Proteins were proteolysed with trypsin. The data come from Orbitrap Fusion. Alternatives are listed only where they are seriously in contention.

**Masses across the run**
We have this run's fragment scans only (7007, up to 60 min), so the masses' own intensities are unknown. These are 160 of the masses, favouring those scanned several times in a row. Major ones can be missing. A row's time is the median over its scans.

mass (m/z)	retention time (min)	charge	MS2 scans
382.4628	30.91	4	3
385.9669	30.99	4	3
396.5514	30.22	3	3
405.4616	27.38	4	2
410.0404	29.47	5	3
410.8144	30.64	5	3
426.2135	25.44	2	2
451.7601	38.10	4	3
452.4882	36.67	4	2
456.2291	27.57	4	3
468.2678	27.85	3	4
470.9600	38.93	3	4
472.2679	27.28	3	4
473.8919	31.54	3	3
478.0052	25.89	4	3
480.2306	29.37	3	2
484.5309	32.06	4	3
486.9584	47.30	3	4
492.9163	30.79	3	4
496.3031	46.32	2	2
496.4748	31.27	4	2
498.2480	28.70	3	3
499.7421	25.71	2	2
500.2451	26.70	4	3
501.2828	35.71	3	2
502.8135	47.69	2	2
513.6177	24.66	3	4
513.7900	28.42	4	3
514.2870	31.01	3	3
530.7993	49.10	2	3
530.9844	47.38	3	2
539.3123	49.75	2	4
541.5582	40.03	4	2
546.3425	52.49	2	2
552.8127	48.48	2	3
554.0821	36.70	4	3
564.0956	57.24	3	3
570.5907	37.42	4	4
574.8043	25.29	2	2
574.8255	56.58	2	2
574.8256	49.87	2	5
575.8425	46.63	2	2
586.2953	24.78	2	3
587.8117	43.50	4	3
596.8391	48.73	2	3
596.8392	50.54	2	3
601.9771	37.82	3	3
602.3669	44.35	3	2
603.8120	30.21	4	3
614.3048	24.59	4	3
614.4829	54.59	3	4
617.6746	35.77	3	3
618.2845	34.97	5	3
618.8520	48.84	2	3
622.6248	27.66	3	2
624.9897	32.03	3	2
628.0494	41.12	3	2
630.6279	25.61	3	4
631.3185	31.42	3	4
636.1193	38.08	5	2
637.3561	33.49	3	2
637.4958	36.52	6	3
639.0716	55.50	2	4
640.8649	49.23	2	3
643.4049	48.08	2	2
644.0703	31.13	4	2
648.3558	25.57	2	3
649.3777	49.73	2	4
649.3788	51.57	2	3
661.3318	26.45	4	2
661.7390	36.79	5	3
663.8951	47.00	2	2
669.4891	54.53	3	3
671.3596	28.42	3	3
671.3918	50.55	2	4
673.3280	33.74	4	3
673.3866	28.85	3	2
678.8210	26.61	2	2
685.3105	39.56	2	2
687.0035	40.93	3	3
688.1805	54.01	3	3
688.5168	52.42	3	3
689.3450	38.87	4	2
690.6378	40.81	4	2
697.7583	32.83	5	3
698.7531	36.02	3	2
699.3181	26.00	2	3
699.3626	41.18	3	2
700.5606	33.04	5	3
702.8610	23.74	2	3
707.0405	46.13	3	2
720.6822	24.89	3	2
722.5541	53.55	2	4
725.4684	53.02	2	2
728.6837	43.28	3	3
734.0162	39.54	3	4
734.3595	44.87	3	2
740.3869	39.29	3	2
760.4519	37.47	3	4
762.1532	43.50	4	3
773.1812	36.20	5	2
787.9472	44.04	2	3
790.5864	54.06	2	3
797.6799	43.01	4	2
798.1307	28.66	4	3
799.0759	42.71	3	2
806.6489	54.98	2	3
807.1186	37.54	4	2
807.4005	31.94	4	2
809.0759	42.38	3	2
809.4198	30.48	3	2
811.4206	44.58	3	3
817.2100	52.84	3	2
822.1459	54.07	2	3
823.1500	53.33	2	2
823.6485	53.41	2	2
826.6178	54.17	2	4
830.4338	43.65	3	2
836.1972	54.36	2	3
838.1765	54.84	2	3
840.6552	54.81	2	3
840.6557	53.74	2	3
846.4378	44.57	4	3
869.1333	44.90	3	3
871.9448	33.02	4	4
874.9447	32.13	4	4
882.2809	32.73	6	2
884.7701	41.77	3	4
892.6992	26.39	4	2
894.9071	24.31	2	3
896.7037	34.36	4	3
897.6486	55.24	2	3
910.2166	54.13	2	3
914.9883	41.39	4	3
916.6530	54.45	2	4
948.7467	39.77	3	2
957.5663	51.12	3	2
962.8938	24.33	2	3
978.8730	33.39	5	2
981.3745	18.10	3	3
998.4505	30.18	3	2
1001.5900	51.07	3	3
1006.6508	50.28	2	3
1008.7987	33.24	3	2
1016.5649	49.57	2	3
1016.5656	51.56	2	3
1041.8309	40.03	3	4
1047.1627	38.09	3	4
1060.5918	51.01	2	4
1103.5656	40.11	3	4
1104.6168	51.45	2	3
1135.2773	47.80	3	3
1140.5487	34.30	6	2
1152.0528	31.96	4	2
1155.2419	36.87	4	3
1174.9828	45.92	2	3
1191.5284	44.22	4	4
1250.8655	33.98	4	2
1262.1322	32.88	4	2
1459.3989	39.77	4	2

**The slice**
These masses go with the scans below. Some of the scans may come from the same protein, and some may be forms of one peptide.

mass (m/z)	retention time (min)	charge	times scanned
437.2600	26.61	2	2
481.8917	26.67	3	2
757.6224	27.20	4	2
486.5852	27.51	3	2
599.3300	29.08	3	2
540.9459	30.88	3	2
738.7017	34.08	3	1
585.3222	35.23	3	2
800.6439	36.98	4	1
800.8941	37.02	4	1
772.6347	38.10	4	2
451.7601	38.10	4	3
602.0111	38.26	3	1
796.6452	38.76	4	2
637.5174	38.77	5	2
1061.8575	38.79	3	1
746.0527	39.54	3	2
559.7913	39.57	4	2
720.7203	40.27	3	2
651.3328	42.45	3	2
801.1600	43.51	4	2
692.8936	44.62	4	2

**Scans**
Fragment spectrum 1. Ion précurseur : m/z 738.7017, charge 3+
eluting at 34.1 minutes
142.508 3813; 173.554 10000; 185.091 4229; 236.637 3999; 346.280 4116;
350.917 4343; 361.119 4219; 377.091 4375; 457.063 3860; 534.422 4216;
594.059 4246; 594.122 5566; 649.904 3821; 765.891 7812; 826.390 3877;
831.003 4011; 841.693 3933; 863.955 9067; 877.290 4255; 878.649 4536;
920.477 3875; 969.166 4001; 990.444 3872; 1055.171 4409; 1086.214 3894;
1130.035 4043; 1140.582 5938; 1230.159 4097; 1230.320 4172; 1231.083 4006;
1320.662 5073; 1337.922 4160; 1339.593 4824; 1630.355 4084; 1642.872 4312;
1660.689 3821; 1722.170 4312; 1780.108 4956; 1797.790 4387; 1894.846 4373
ID: VSGEDPVYVQSVKEHGAAWR
ID confidence: toss-up, 60%
Lower-ranked matches: none
Assigned peaks: y13^2 (765.891), y7 (826.390), y15^2 (863.955), y10 (1140.582)

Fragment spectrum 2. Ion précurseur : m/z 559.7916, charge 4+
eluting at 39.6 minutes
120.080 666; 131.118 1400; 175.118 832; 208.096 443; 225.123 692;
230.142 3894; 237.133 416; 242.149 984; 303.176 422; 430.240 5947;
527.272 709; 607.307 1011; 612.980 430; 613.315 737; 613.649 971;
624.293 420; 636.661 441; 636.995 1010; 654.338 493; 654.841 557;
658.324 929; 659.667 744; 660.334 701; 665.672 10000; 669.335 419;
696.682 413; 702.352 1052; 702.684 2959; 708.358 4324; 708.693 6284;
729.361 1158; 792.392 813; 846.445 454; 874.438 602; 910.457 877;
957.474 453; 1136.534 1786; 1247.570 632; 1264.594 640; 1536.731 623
ID: IQSAPRFESVFDLATDRQR
ID confidence: near certain, 99%
Lower-ranked matches: none
Assigned peaks: immonium F (120.080), y1 (175.118), b2-NH3 (225.123), y3^2 (230.142), b2 (242.149), y2 (303.176), y7^2 (430.240), y15^3 (612.980), y15^3 isotope (613.315), y15^3 2nd isotope (613.649), y16^3 (636.661), y11^2 (654.338), y11^2 isotope (654.841), y5-NH3 (658.324), y17^3 (665.672), y18^3 (708.358), y18^3 isotope (708.693), y6-NH3 (729.361), y13^2 (792.392), y15-NH3^2 (910.457), y8-NH3 (957.474)

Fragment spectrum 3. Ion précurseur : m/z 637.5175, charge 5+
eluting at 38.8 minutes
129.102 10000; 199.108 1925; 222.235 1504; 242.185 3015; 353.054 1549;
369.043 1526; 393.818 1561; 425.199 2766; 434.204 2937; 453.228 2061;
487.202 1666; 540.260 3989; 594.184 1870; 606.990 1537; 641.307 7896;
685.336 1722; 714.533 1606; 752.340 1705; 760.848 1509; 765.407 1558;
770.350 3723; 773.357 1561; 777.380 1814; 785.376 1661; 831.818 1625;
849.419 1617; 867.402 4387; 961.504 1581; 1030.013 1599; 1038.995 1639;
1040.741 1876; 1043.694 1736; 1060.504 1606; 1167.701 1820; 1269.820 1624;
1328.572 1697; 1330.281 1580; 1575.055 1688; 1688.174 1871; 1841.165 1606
ID: LKSDTNDENRPVAEKLYTELPETSFMR
ID confidence: very likely, 90%
Lower-ranked matches: none
Assigned peaks: b2 (242.185), y7-H2O^2 (425.199), y7^2 (434.204), y3 (453.228), y4 (540.260), y5 (641.307), b12^2 (685.336), y6-H2O (752.340), y6 (770.350), b14^2 (785.376), b15^2 (849.419), y7 (867.402)

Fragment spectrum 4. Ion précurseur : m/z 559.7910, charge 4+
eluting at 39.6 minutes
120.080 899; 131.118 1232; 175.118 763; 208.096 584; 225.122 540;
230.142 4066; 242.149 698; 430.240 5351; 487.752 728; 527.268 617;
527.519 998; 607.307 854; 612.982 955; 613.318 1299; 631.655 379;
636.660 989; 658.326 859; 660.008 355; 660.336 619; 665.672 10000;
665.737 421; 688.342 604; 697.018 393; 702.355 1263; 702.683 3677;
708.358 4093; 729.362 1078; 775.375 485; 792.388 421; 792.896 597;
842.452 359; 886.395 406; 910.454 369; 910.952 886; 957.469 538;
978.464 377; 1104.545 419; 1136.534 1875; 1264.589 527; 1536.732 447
Same precursor as scan 2 and at about the same time. The peaks in common include scan 2's y1, y3^2, y7^2, y13^2, y15^3, y16^3, y17^3 and y18^3.
ID: IQSAPRFESVFDLATDRQR
ID confidence: near certain, 99%
Lower-ranked matches: none
Assigned peaks: immonium F (120.080), y1 (175.118), b2-NH3 (225.122), y3^2 (230.142), b2 (242.149), y7^2 (430.240), y8^2 (487.752), y15^3 (612.982), y15^3 isotope (613.318), y16^3 (636.660), y5-NH3 (658.326), y17^3 (665.672), y18^3 (708.358), y6-NH3 (729.362), y13^2 (792.388), y13^2 isotope (792.896), y7-NH3 (842.452), y15-NH3^2 (910.454), y8-NH3 (957.469), y9-NH3 (1104.545)

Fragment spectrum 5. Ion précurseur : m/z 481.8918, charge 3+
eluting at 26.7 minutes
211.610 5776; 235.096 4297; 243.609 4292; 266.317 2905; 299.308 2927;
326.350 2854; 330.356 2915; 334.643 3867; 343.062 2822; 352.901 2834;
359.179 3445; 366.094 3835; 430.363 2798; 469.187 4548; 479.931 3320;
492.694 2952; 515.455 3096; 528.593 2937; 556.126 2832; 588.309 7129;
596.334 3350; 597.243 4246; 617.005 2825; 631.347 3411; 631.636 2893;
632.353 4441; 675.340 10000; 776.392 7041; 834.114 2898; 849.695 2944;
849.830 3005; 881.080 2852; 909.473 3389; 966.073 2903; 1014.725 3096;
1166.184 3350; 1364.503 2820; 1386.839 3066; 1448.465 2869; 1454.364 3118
ID: HSPM[Oxidation]QATSGINER
ID confidence: very likely, 90%
Lower-ranked matches: none
Assigned peaks: b4^2 (235.096), b6^2 (334.643), b4 (469.187), y5 (588.309), b5 (597.243), y6 (675.340), y7 (776.392)

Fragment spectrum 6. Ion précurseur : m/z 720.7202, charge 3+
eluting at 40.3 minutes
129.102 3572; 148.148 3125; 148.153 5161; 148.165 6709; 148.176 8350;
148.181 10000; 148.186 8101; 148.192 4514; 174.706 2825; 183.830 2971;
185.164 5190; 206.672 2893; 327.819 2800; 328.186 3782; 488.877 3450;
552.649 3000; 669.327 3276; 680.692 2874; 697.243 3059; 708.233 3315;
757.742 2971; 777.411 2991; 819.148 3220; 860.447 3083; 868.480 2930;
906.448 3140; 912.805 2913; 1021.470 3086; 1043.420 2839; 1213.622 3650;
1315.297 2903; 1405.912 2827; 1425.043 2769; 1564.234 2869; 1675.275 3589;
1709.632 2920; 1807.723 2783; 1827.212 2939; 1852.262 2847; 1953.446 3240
ID: LVDIKSQLNKDEMLNMIR
ID confidence: very likely, 90%
Lower-ranked matches: none
Assigned peaks: a2 (185.164), b3 (328.186), y6 (777.411), y14^2 (860.447), y7 (906.448), y8 (1021.470)

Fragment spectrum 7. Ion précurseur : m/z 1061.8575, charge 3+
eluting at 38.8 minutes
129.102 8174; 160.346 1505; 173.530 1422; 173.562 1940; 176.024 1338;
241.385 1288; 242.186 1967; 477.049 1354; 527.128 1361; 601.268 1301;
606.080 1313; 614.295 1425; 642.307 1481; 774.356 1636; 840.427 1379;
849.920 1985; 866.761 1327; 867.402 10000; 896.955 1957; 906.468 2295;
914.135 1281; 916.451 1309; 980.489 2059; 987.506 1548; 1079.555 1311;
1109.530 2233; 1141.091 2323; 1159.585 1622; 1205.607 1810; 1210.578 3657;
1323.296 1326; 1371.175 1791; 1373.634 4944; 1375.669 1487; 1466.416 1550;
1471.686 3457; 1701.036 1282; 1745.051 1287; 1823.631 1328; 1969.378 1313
ID: LKSDTNDENRPVAEKLYTELPETSFMR
ID confidence: very likely, 90%
Lower-ranked matches: none
Assigned peaks: b2 (242.186), b6-NH3 (642.307), b7 (774.356), b15-H2O^2 (840.427), y7 (867.402), b16-H2O^2 (896.955), y8 (980.489), b17^2 (987.506), y9 (1109.530), y19^2 (1141.091), y20^2 (1205.607), y10 (1210.578), y11 (1373.634), y25^2 (1471.686)

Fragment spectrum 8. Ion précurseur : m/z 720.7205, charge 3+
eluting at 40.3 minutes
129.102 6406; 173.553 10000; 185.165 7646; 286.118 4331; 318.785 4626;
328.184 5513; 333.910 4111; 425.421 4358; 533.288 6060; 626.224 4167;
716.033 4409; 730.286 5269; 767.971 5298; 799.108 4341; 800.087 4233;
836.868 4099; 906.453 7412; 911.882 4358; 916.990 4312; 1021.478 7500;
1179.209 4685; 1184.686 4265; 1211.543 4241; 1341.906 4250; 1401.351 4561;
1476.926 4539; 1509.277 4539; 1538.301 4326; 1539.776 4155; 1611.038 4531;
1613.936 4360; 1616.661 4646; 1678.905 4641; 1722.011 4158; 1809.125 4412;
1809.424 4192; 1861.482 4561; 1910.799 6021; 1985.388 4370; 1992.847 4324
Same precursor as scan 6 and at about the same time. Recurring here: that scan's b3, y7 and y8.
ID: LVDIKSQLNKDEMLNMIR
ID confidence: toss-up, 60%
Lower-ranked matches: none
Assigned peaks: a2 (185.165), b3 (328.184), y4 (533.288), y7 (906.453), y15^2 (916.990), y8 (1021.478)

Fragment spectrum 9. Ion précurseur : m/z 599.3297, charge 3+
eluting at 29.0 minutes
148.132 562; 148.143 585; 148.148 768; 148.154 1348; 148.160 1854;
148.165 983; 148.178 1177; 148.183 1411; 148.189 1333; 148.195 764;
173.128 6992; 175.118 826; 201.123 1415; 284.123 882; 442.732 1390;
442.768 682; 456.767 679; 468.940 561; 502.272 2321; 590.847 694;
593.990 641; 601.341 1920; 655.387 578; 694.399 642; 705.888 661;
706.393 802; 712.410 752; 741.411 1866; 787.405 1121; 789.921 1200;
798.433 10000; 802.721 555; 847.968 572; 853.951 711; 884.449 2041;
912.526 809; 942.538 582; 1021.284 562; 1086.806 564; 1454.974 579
ID: TVNALRKEPGEVGQAAR
ID confidence: near certain, 99%
Lower-ranked matches: none
Assigned peaks: a2 (173.128), y1 (175.118), b2 (201.123), internal EPG (284.123), y9^2 (442.732), b8^2 (456.767), y5 (502.272), y6 (601.341), b6 (655.387), y13^2 (705.888), y13^2 isotope (706.393), y14^2 (741.411), y8 (787.405), y15-NH3^2 (789.921), y15^2 (798.433), y16^2 (847.968), y9 (884.449), b8 (912.526)

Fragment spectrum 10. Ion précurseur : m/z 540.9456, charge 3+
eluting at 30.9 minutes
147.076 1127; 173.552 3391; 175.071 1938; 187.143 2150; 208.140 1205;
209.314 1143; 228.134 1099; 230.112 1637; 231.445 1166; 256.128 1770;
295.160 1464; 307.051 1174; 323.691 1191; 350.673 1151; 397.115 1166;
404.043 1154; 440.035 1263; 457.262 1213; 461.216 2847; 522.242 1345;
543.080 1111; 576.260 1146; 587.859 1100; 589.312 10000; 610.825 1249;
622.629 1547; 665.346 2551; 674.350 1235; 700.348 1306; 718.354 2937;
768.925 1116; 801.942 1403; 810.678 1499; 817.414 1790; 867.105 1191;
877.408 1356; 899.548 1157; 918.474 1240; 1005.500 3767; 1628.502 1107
ID: SSVQTLSTVEPGC[Carbamidomethyl]KK
ID confidence: near certain, 99%
Lower-ranked matches: none
Assigned peaks: a2 (147.076), b2 (175.071), internal VQ (228.134), internal QT (230.112), b3-H2O (256.128), y5^2 (295.160), y6-H2O^2 (350.673), y5 (589.312), y12-H2O^2 (665.346), y12^2 (674.350), y6-H2O (700.348), y6 (718.354), y7 (817.414), y8 (918.474), y9 (1005.500)

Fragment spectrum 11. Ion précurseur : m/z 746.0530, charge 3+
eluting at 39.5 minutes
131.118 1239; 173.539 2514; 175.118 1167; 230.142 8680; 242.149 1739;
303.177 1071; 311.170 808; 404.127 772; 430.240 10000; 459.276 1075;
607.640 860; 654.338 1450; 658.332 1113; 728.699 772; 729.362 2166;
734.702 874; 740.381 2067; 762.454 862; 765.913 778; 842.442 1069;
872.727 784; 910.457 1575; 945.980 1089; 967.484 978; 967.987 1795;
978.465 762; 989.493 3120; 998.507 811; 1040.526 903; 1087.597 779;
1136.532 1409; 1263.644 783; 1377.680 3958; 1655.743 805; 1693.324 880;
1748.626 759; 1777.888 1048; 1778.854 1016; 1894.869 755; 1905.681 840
The same neutral mass as scan 2, in a different charge state and at about the same time. Recurring here: that scan's b2, y1, y2, y3^2, y7^2 and y11^2.
ID: IQSAPRFESVFDLATDRQR
ID confidence: very likely, 90%
Lower-ranked matches: none
Assigned peaks: y1 (175.118), y3^2 (230.142), b2 (242.149), y2 (303.177), b3-H2O (311.170), y7^2 (430.240), y3 (459.276), y11^2 (654.338), y5-NH3 (658.332), y6-NH3 (729.362), precursor-NH3^3 (740.381), y7-NH3 (842.442), y15-NH3^2 (910.457), y16-NH3^2 (945.980), b17^2 (967.484), b17^2 isotope (967.987), y17-NH3^2 (989.493), b9-H2O (998.507), b12 (1377.680)

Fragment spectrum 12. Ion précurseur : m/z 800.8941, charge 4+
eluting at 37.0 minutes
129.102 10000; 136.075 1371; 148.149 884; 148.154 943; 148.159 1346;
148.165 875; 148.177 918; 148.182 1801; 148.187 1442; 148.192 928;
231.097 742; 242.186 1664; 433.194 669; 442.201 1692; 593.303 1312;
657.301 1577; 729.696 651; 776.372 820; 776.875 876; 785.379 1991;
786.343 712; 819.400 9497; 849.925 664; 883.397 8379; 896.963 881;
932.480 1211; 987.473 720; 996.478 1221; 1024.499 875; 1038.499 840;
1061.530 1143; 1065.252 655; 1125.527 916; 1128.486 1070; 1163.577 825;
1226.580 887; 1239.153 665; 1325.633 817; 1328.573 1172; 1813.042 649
ID: LKSDTNDENRPVAEKLYTELPETSFM[Oxidation]R picked at isotope +1
ID confidence: very likely, 90%
Lower-ranked matches: none
Assigned peaks: immonium Y (136.075), b2 (242.186), y7-H2O^2 (433.194), y7^2 (442.201), y5-CH4SO (593.303), y5 (657.301), b14-H2O^2 (776.372), b14-H2O^2 isotope (776.875), b14^2 (785.379), y6 (786.343), y7-CH4SO (819.400), y7 (883.397), b16-H2O^2 (896.963), y8-CH4SO (932.480), y8 (996.478), y9-CH4SO (1061.530), y9 (1125.527), y10 (1226.580), y11-CH4SO (1325.633)

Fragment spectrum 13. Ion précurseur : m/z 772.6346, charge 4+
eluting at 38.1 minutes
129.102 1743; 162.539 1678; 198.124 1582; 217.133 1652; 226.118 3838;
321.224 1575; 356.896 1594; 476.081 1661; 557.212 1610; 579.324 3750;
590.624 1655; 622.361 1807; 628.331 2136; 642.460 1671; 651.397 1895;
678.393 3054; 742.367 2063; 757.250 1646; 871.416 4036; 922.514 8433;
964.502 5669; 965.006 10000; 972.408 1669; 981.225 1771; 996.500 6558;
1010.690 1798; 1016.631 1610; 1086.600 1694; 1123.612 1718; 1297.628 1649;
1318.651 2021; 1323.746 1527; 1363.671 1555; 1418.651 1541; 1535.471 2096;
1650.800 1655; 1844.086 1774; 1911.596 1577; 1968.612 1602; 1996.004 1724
ID: VKVEGDNEPQPSAPREEGM[Oxidation]VPFVFVGTR
ID confidence: very likely, 90%
Lower-ranked matches: none
Assigned peaks: y5 (579.324), b6 (628.331), y6 (678.393), b7 (742.367), b8 (871.416), y8 (922.514), y18-CH4SO^2 (964.502), y18-CH4SO^2 isotope (965.006), y18^2 (996.500)

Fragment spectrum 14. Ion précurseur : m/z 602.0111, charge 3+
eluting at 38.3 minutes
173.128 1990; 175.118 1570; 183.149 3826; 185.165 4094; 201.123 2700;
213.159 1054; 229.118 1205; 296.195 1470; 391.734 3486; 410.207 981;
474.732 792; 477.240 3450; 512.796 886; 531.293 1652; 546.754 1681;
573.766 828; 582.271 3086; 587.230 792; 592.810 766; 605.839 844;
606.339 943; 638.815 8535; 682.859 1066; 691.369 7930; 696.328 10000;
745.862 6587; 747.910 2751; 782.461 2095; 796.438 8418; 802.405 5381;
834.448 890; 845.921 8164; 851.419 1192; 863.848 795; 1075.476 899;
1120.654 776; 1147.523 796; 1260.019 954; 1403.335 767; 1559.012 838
ID: VLPIGNWIEPPKRER
ID confidence: near certain, 99%
Lower-ranked matches: none
Assigned peaks: y1 (175.118), a2 (185.165), b2 (213.159), y6^2 (391.734), y8^2 (512.796), y13^3 (531.293), y9^2 (605.839), y9^2 isotope (606.339), y11-NH3^2 (682.859), y11^2 (691.369), y12^2 (747.910), y6 (782.461), y13^2 (796.438)

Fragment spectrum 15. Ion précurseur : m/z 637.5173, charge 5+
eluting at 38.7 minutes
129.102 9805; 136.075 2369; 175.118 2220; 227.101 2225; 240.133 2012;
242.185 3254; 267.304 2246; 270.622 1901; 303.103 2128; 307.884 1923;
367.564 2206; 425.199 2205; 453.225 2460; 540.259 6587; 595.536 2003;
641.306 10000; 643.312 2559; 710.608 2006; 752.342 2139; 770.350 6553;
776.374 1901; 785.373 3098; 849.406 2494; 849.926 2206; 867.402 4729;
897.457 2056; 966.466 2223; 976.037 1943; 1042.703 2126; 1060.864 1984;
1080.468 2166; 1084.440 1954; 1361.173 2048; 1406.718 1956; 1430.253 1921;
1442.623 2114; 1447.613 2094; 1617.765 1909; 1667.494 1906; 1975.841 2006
The same precursor as scan 3 and at about the same time. Shared peaks include scan 3's b2, b14^2, y3, y4, y5, y6 and y7.
ID: LKSDTNDENRPVAEKLYTELPETSFMR
ID confidence: very likely, 90%
Lower-ranked matches: none
Assigned peaks: immonium Y (136.075), y1 (175.118), internal PE (227.101), b2 (242.185), y7-H2O^2 (425.199), y3 (453.225), y4 (540.259), y5 (641.306), y6-H2O (752.342), y6 (770.350), b14-H2O^2 (776.374), b14^2 (785.373), y7 (867.402), b16-NH3^2 (897.457)

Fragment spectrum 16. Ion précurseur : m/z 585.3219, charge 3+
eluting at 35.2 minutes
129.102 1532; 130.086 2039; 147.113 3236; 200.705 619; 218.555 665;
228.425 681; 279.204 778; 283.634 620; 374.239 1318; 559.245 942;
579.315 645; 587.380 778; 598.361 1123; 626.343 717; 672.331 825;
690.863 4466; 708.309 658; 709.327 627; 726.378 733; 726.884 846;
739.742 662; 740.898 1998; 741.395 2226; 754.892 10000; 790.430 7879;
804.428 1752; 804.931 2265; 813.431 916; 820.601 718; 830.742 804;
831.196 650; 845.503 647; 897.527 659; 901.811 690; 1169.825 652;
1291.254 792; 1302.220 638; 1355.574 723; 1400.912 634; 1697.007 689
ID: ASERDLPARLAAEAGVK
ID confidence: very likely, 90%
Lower-ranked matches: none
Assigned peaks: y1-H2O (129.102), y1-NH3 (130.086), y1 (147.113), y4 (374.239), b5 (559.245), precursor-H2O^3 (579.315), y12^2 (598.361), b12^2 (626.343), b6 (672.331), b13^2 (690.863), b14^2 (726.378), b14^2 isotope (726.884), b15^2 (754.892), b16^2 (804.428), b16^2 isotope (804.931)

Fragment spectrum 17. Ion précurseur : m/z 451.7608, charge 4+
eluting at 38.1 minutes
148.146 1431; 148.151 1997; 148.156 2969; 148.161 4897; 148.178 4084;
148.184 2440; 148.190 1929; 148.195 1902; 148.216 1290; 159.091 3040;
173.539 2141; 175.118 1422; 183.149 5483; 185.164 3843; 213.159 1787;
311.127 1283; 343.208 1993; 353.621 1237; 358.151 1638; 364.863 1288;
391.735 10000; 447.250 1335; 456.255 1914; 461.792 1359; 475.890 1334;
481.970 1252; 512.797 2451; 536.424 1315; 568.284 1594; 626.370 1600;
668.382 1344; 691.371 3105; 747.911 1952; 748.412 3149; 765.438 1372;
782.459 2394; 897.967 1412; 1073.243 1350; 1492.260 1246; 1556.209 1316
The same neutral mass as scan 14, in a different charge state and at about the same time. Shared peaks include scan 14's b2, y1, y6, y6^2, y8^2, y11^2 and y12^2.
ID: VLPIGNWIEPPKRER
ID confidence: near certain, 99%
Lower-ranked matches: none
Assigned peaks: immonium W (159.091), y1 (175.118), a2 (185.164), b2 (213.159), y5^2 (343.208), internal GNW (358.151), y6^2 (391.735), y7^2 (456.255), y8^2 (512.797), internal PIGNW (568.284), y5-NH3 (668.382), y11^2 (691.371), y12^2 (747.911), y12^2 isotope (748.412), y6-NH3 (765.438), y6 (782.459)

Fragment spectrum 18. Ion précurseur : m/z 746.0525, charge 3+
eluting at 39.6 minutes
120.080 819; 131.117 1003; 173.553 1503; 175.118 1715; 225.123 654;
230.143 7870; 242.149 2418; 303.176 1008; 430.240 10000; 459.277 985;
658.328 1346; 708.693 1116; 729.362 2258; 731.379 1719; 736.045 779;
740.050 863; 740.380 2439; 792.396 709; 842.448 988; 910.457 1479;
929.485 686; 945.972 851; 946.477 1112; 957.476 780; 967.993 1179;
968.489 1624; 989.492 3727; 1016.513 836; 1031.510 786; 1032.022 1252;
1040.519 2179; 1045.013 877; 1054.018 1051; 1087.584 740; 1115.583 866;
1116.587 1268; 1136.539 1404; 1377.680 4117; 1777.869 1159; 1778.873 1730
Same neutral mass as scan 4, at another charge and at about the same time. The peaks in common include that scan's b2, y1, y3^2, y7^2 and y13^2.
ID: IQSAPRFESVFDLATDRQR
ID confidence: near certain, 99%
Lower-ranked matches: none
Assigned peaks: immonium F (120.080), y1 (175.118), b2-NH3 (225.123), y3^2 (230.143), b2 (242.149), y2 (303.176), y7^2 (430.240), y3 (459.277), y5-NH3 (658.328), y6-NH3 (729.362), precursor-H2O^3 (740.050), precursor-NH3^3 (740.380), y13^2 (792.396), y7-NH3 (842.448), y15-NH3^2 (910.457), b8 (929.485), y16-NH3^2 (945.972), y16-NH3^2 isotope (946.477), y8-NH3 (957.476), y17-NH3^2 (989.492), b9 (1016.513), b18^2 (1031.510), a10 (1087.584), b10 (1115.583), b12 (1377.680), b16 (1777.869), b16 isotope (1778.873)

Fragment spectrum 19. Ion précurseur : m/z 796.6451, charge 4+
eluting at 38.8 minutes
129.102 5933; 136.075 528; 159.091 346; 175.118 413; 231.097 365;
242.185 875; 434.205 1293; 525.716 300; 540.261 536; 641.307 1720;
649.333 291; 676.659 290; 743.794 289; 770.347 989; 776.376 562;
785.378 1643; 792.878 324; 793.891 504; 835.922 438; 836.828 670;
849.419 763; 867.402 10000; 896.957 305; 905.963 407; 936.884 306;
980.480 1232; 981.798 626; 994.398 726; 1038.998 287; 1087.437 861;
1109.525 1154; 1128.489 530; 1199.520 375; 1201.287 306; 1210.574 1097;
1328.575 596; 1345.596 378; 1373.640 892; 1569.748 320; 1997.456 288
The same neutral mass as scan 3, at another charge and at about the same time. Shared peaks include scan 3's b2, b14^2, b15^2, y4, y5, y6, y7 and y7^2.
ID: LKSDTNDENRPVAEKLYTELPETSFMR
ID confidence: very likely, 90%
Lower-ranked matches: none
Assigned peaks: immonium Y (136.075), y1 (175.118), internal TE (231.097), b2 (242.185), y7^2 (434.205), y4 (540.261), y5 (641.307), y6 (770.347), b14-H2O^2 (776.376), b14^2 (785.378), b15^2 (849.419), y7 (867.402), b16-H2O^2 (896.957), b16^2 (905.963), y8 (980.480), y9 (1109.525), y10 (1210.574), y11 (1373.640), b14 (1569.748)

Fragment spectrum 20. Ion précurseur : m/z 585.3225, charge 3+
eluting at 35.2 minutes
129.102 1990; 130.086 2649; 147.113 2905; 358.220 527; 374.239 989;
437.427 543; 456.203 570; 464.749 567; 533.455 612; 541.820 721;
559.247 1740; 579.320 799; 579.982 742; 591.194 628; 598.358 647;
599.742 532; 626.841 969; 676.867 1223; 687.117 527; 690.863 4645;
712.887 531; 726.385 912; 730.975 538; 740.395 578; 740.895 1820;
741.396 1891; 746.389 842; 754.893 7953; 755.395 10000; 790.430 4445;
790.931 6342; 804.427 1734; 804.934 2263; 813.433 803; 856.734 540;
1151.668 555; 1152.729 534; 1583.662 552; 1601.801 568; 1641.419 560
The same precursor as scan 16 and at about the same time. Shared peaks include scan 16's b5, b13^2, b14^2, b15^2, b16^2, y1, y4 and y12^2.
ID: ASERDLPARLAAEAGVK
ID confidence: very likely, 90%
Lower-ranked matches: none
Assigned peaks: y1-H2O (129.102), y1-NH3 (130.086), y1 (147.113), y4 (374.239), y11^2 (541.820), b5 (559.247), precursor-H2O^3 (579.320), y12^2 (598.358), b13^2 (690.863), b14^2 (726.385), b15^2 (754.893), b15^2 isotope (755.395), b16^2 (804.427), b16^2 isotope (804.934)

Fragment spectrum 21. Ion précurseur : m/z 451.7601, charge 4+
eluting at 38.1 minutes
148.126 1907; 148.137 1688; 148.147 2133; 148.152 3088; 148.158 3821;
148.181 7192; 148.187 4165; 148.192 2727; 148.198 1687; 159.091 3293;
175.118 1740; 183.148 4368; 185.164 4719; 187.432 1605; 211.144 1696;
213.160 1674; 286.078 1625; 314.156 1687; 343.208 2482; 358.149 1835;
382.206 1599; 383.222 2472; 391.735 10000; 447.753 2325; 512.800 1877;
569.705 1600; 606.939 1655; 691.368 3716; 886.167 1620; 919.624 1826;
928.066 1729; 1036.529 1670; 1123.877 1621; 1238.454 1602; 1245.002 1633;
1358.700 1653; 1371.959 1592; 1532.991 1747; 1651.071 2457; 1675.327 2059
Same neutral mass as scan 14, at another charge and at about the same time. Shared peaks include that scan's b2, y1, y6^2, y8^2 and y11^2.
ID: VLPIGNWIEPPKRER
ID confidence: very likely, 90%
Lower-ranked matches: none
Assigned peaks: immonium W (159.091), y1 (175.118), a2 (185.164), b2 (213.160), y5^2 (343.208), internal GNW (358.149), internal PIGN (382.206), y6-NH3^2 (383.222), y6^2 (391.735), y8^2 (512.800), y11^2 (691.368)

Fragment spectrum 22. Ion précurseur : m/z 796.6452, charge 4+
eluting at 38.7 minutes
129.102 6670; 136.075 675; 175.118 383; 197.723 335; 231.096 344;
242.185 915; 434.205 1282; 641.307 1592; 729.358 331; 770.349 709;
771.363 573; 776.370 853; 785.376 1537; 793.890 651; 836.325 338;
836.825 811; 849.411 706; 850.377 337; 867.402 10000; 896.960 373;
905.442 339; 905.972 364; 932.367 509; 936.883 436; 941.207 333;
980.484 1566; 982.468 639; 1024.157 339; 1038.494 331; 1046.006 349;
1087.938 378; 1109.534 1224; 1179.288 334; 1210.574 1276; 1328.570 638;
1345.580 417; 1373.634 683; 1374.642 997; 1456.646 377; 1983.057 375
The same precursor as scan 19 and at about the same time. The peaks in common include that scan's y5, y6, y7, y7^2, y8, y9, y10 and y11.
ID: LKSDTNDENRPVAEKLYTELPETSFMR
ID confidence: very likely, 90%
Lower-ranked matches: none
Assigned peaks: immonium Y (136.075), y1 (175.118), internal TE (231.096), b2 (242.185), y7^2 (434.205), y5 (641.307), y6 (770.349), b14-H2O^2 (776.370), b14^2 (785.376), y7-NH3 (850.377), y7 (867.402), b16-H2O^2 (896.960), b16^2 (905.972), y8 (980.484), y26^3 (1024.157), y9 (1109.534), y10 (1210.574), y11 (1373.634), y11 isotope (1374.642)

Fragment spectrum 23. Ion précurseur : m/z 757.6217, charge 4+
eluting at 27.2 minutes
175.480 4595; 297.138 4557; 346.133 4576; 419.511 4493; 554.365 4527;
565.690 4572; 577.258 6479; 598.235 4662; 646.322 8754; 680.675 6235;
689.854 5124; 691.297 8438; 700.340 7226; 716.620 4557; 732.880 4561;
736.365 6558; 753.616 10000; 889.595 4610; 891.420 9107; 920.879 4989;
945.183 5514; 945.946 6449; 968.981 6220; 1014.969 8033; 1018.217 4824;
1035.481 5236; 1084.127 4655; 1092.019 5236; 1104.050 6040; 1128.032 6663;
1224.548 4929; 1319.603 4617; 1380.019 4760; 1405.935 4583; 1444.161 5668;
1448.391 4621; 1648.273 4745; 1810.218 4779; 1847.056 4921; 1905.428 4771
ID: AARPGKHGPQHSTRPENDTVSLNGEESR
ID confidence: toss-up, 60%
Lower-ranked matches: none
Assigned peaks: y5 (577.258), b18^3 (646.322), y6 (691.297), b14-NH3^2 (732.880), y8 (891.420), y17^2 (945.946), b18^2 (968.981), b21-NH3^2 (1104.050)

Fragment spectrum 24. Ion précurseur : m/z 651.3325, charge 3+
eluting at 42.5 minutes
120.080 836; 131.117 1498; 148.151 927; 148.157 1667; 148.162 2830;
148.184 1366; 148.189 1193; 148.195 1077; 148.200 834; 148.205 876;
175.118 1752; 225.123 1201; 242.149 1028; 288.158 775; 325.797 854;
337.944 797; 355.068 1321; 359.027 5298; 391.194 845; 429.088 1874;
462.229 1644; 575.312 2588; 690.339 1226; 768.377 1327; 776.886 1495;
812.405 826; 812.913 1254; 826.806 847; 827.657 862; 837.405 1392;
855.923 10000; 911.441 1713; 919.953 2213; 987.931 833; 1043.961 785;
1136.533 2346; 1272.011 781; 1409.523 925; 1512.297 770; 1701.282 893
Compared with scan 4, this peptide measures about 284.16 Da lighter. Recurring here: that scan's b2 and y1. Shifted by that mass, divided by the ion's charge: that scan's y7^2 to 288.158 (y5^2 here).
ID: IQSAPRFESVFDLATDR
ID confidence: near certain, 99%
Lower-ranked matches: none
Assigned peaks: immonium F (120.080), y1 (175.118), b2-NH3 (225.123), b2 (242.149), y5^2 (288.158), y3 (391.194), y4 (462.229), y5 (575.312), y6 (690.339), y13-NH3^2 (768.377), y13^2 (776.886), y14^2 (812.405), y14^2 isotope (812.913), y7 (837.405), y15^2 (855.923), y16-NH3^2 (911.441), y16^2 (919.953)

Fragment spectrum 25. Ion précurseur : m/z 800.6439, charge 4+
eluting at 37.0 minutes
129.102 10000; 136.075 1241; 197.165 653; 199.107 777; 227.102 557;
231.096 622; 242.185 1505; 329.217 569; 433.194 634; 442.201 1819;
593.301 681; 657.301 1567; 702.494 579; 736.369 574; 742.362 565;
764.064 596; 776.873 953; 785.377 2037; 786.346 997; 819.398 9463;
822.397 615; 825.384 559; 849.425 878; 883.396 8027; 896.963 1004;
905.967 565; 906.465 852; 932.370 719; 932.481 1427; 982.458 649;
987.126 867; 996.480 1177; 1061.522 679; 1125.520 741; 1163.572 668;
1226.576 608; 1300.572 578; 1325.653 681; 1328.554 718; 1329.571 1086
Compared with scan 22, the neutral mass is about 15.99 Da heavier. Shared peaks include that scan's b2, b14^2 and b16^2. Shifted by that mass, divided by the ion's charge: scan 22's y5 to 657.301, y6 to 786.346, y7 to 883.396, y7^2 to 442.201, y8 to 996.480.
ID: LKSDTNDENRPVAEKLYTELPETSFM[Oxidation]R
ID confidence: very likely, 90%
Lower-ranked matches: none
Assigned peaks: immonium Y (136.075), internal PE-CO (199.107), internal PE (227.102), internal TE (231.096), b2 (242.185), b3 (329.217), y7-H2O^2 (433.194), y7^2 (442.201), y5-CH4SO (593.301), y5 (657.301), b14^2 (785.377), y6 (786.346), y7-CH4SO (819.398), b15^2 (849.425), y7 (883.396), b16-H2O^2 (896.963), b16^2 (905.967), b16^2 isotope (906.465), y8-CH4SO (932.481), y8 (996.480), y9-CH4SO (1061.522), y9 (1125.520), y10 (1226.576)

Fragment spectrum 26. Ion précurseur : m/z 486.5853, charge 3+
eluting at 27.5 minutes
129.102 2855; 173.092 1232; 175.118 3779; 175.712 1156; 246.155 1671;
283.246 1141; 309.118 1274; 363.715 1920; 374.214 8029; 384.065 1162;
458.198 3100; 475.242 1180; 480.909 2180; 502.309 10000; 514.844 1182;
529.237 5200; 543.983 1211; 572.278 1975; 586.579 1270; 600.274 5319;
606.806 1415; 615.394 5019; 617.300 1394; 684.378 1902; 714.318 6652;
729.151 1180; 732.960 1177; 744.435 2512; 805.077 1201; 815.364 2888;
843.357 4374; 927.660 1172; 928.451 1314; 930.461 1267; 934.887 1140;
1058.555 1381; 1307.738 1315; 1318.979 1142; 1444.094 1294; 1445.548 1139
ID: ARDDAANELKQAR
ID confidence: near certain, 99%
Lower-ranked matches: none
Assigned peaks: y1 (175.118), y2 (246.155), y6-H2O^2 (363.715), y3 (374.214), b4 (458.198), precursor-NH3^3 (480.909), y4 (502.309), b5 (529.237), a6 (572.278), b6 (600.274), b11^2 (606.806), y5 (615.394), b7 (714.318), y6 (744.435), a8 (815.364), b8 (843.357)

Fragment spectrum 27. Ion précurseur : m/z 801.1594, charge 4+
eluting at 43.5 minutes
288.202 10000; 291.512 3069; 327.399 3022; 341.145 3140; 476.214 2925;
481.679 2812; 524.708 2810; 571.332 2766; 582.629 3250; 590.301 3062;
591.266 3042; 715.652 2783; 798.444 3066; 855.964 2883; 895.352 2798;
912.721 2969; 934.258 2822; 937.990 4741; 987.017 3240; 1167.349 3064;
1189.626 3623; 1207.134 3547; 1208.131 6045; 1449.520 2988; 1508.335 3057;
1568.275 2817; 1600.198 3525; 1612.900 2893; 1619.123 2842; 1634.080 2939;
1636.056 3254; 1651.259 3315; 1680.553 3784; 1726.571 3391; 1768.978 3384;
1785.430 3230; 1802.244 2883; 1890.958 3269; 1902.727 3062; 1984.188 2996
ID: ETQYPVAPQSQVYDYILFRGSDIKDIR
ID confidence: toss-up, 60%
Lower-ranked matches: none
Assigned peaks: y2 (288.202), b3-H2O (341.145), y13^2 (798.444), y14^2 (855.964), y16^2 (987.017), y10-NH3 (1189.626), y20^2 (1207.134)

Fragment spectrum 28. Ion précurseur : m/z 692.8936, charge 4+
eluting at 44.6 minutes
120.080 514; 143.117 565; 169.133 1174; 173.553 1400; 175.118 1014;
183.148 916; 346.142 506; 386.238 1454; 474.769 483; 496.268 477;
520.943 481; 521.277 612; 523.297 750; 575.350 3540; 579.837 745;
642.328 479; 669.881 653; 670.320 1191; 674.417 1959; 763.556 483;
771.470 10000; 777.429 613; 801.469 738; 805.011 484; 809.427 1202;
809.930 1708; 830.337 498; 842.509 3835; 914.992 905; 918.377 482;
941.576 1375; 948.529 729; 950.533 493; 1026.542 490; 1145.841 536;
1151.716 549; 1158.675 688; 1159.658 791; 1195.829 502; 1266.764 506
ID: KKQM[Oxidation]VGIFPLPTM[Oxidation]GGPLVAPVSSLLR
ID confidence: very likely, 90%
Lower-ranked matches: none
Assigned peaks: immonium F (120.080), y1 (175.118), internal PTM[Oxidation] (346.142), y7^2 (386.238), b8^2 (474.769), b14^3 (520.943), b14^3 isotope (521.277), b9^2 (523.297), y5 (575.350), b10^2 (579.837), b12-H2O^2 (669.881), y6 (674.417), y7 (771.470), b7 (801.469), b15^2 (809.427), b15^2 isotope (809.930), y8 (842.509), y9 (941.576), b8 (948.529), y11 (1151.716), b10 (1158.675)

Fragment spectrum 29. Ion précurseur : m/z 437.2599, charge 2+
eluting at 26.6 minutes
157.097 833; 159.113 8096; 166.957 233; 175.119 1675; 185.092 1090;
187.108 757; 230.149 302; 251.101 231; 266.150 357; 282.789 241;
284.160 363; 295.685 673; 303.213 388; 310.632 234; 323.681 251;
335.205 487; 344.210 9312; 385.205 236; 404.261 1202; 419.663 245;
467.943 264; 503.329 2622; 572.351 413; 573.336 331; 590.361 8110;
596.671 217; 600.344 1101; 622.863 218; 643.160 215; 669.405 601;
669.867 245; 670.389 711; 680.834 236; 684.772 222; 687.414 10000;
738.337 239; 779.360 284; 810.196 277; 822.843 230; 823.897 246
ID: SVPSVTKR
ID confidence: near certain, 99%
Lower-ranked matches: none
Assigned peaks: internal PS-CO (157.097), a2 (159.113), y1 (175.119), internal PS (185.092), b2 (187.108), internal TK (230.149), b3-H2O (266.150), b3 (284.160), y5^2 (295.685), y2 (303.213), y6-H2O^2 (335.205), y6^2 (344.210), internal PSVT (385.205), y3 (404.261), y4 (503.329), y5-H2O (572.351), y5-NH3 (573.336), y5 (590.361), y6-H2O (669.405), y6-NH3 (670.389), y6 (687.414)

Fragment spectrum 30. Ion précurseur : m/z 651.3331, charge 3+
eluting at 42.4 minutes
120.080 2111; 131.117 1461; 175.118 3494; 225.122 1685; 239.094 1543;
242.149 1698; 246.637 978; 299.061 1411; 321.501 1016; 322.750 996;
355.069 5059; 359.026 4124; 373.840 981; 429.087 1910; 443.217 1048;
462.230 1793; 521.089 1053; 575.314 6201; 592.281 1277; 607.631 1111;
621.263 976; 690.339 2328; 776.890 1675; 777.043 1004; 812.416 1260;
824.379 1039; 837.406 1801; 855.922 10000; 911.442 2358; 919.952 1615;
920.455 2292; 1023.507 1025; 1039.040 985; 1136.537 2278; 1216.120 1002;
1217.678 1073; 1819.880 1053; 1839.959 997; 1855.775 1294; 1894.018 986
Same precursor as scan 24 and at about the same time. The peaks in common include that scan's y1, y4, y5, y6, y7, y13^2, y15^2 and y16^2.
ID: IQSAPRFESVFDLATDR
ID confidence: near certain, 99%
Lower-ranked matches: none
Assigned peaks: immonium F (120.080), y1 (175.118), b2-NH3 (225.122), b2 (242.149), y4 (462.230), y5 (575.314), y6 (690.339), y13^2 (776.890), y7 (837.406), y15^2 (855.922), y16-NH3^2 (911.442), y16^2 (919.952), y16^2 isotope (920.455), y9 (1023.507)

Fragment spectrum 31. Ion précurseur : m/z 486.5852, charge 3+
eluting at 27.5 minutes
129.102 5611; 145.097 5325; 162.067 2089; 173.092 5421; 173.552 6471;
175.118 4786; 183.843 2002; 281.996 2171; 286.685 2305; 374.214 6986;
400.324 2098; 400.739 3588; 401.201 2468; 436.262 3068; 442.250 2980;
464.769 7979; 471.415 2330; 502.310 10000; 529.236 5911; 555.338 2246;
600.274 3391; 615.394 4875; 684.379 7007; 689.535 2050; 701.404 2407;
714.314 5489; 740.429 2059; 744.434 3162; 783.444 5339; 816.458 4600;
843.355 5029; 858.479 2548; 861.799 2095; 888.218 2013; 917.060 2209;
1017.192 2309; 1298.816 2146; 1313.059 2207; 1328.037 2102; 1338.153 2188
Same precursor as scan 26 and at about the same time. Shared peaks include scan 26's b6, b7, b8, y1, y3, y4, y5 and y6.
ID: ARDDAANELKQAR
ID confidence: near certain, 99%
Lower-ranked matches: none
Assigned peaks: y1 (175.118), y3 (374.214), y4 (502.310), b5 (529.236), b6 (600.274), y5 (615.394), b7 (714.314), y6 (744.434), b8 (843.355), y7 (858.479)

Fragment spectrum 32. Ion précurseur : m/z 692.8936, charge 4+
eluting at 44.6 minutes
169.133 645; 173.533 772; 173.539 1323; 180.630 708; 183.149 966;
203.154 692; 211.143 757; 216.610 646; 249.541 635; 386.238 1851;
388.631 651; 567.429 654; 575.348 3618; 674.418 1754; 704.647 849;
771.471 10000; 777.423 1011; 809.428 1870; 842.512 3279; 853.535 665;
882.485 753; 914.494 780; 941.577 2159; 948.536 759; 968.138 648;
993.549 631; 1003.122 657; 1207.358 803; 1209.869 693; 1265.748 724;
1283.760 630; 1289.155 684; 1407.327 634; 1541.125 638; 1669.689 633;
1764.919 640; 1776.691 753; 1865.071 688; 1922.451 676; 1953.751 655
Same precursor as scan 28 and at about the same time. Shared peaks include that scan's b8, b15^2, y5, y6, y7, y7^2, y8 and y9.
ID: KKQM[Oxidation]VGIFPLPTM[Oxidation]GGPLVAPVSSLLR
ID confidence: very likely, 90%
Lower-ranked matches: none
Assigned peaks: internal PL-CO (183.149), internal PL (211.143), y7^2 (386.238), y5 (575.348), y6 (674.418), y7 (771.471), b15^2 (809.428), y8 (842.512), b17^2 (914.494), y9 (941.577), b8 (948.536), y13 (1265.748)

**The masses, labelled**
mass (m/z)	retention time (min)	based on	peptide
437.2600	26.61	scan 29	SVPSVTKR
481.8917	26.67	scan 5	HSPM[Oxidation]QATSGINER
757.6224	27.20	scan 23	AARPGKHGPQHSTRPENDTVSLNGEESR (uncertain)
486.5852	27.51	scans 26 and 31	ARDDAANELKQAR
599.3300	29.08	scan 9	TVNALRKEPGEVGQAAR
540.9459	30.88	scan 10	SSVQTLSTVEPGC[Carbamidomethyl]KK
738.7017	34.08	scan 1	VSGEDPVYVQSVKEHGAAWR (uncertain)
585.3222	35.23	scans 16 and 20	ASERDLPARLAAEAGVK
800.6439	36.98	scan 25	LKSDTNDENRPVAEKLYTELPETSFM[Oxidation]R
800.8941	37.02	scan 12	LKSDTNDENRPVAEKLYTELPETSFM[Oxidation]R picked at isotope +1
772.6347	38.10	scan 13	VKVEGDNEPQPSAPREEGM[Oxidation]VPFVFVGTR
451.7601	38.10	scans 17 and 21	VLPIGNWIEPPKRER
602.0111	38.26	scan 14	VLPIGNWIEPPKRER
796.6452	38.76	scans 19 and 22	LKSDTNDENRPVAEKLYTELPETSFMR
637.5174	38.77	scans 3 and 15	LKSDTNDENRPVAEKLYTELPETSFMR
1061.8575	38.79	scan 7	LKSDTNDENRPVAEKLYTELPETSFMR
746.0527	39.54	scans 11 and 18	IQSAPRFESVFDLATDRQR
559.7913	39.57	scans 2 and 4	IQSAPRFESVFDLATDRQR
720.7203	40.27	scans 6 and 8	LVDIKSQLNKDEMLNMIR
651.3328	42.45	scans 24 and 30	IQSAPRFESVFDLATDR
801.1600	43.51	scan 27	ETQYPVAPQSQVYDYILFRGSDIKDIR (uncertain)
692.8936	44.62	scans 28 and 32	KKQM[Oxidation]VGIFPLPTM[Oxidation]GGPLVAPVSSLLR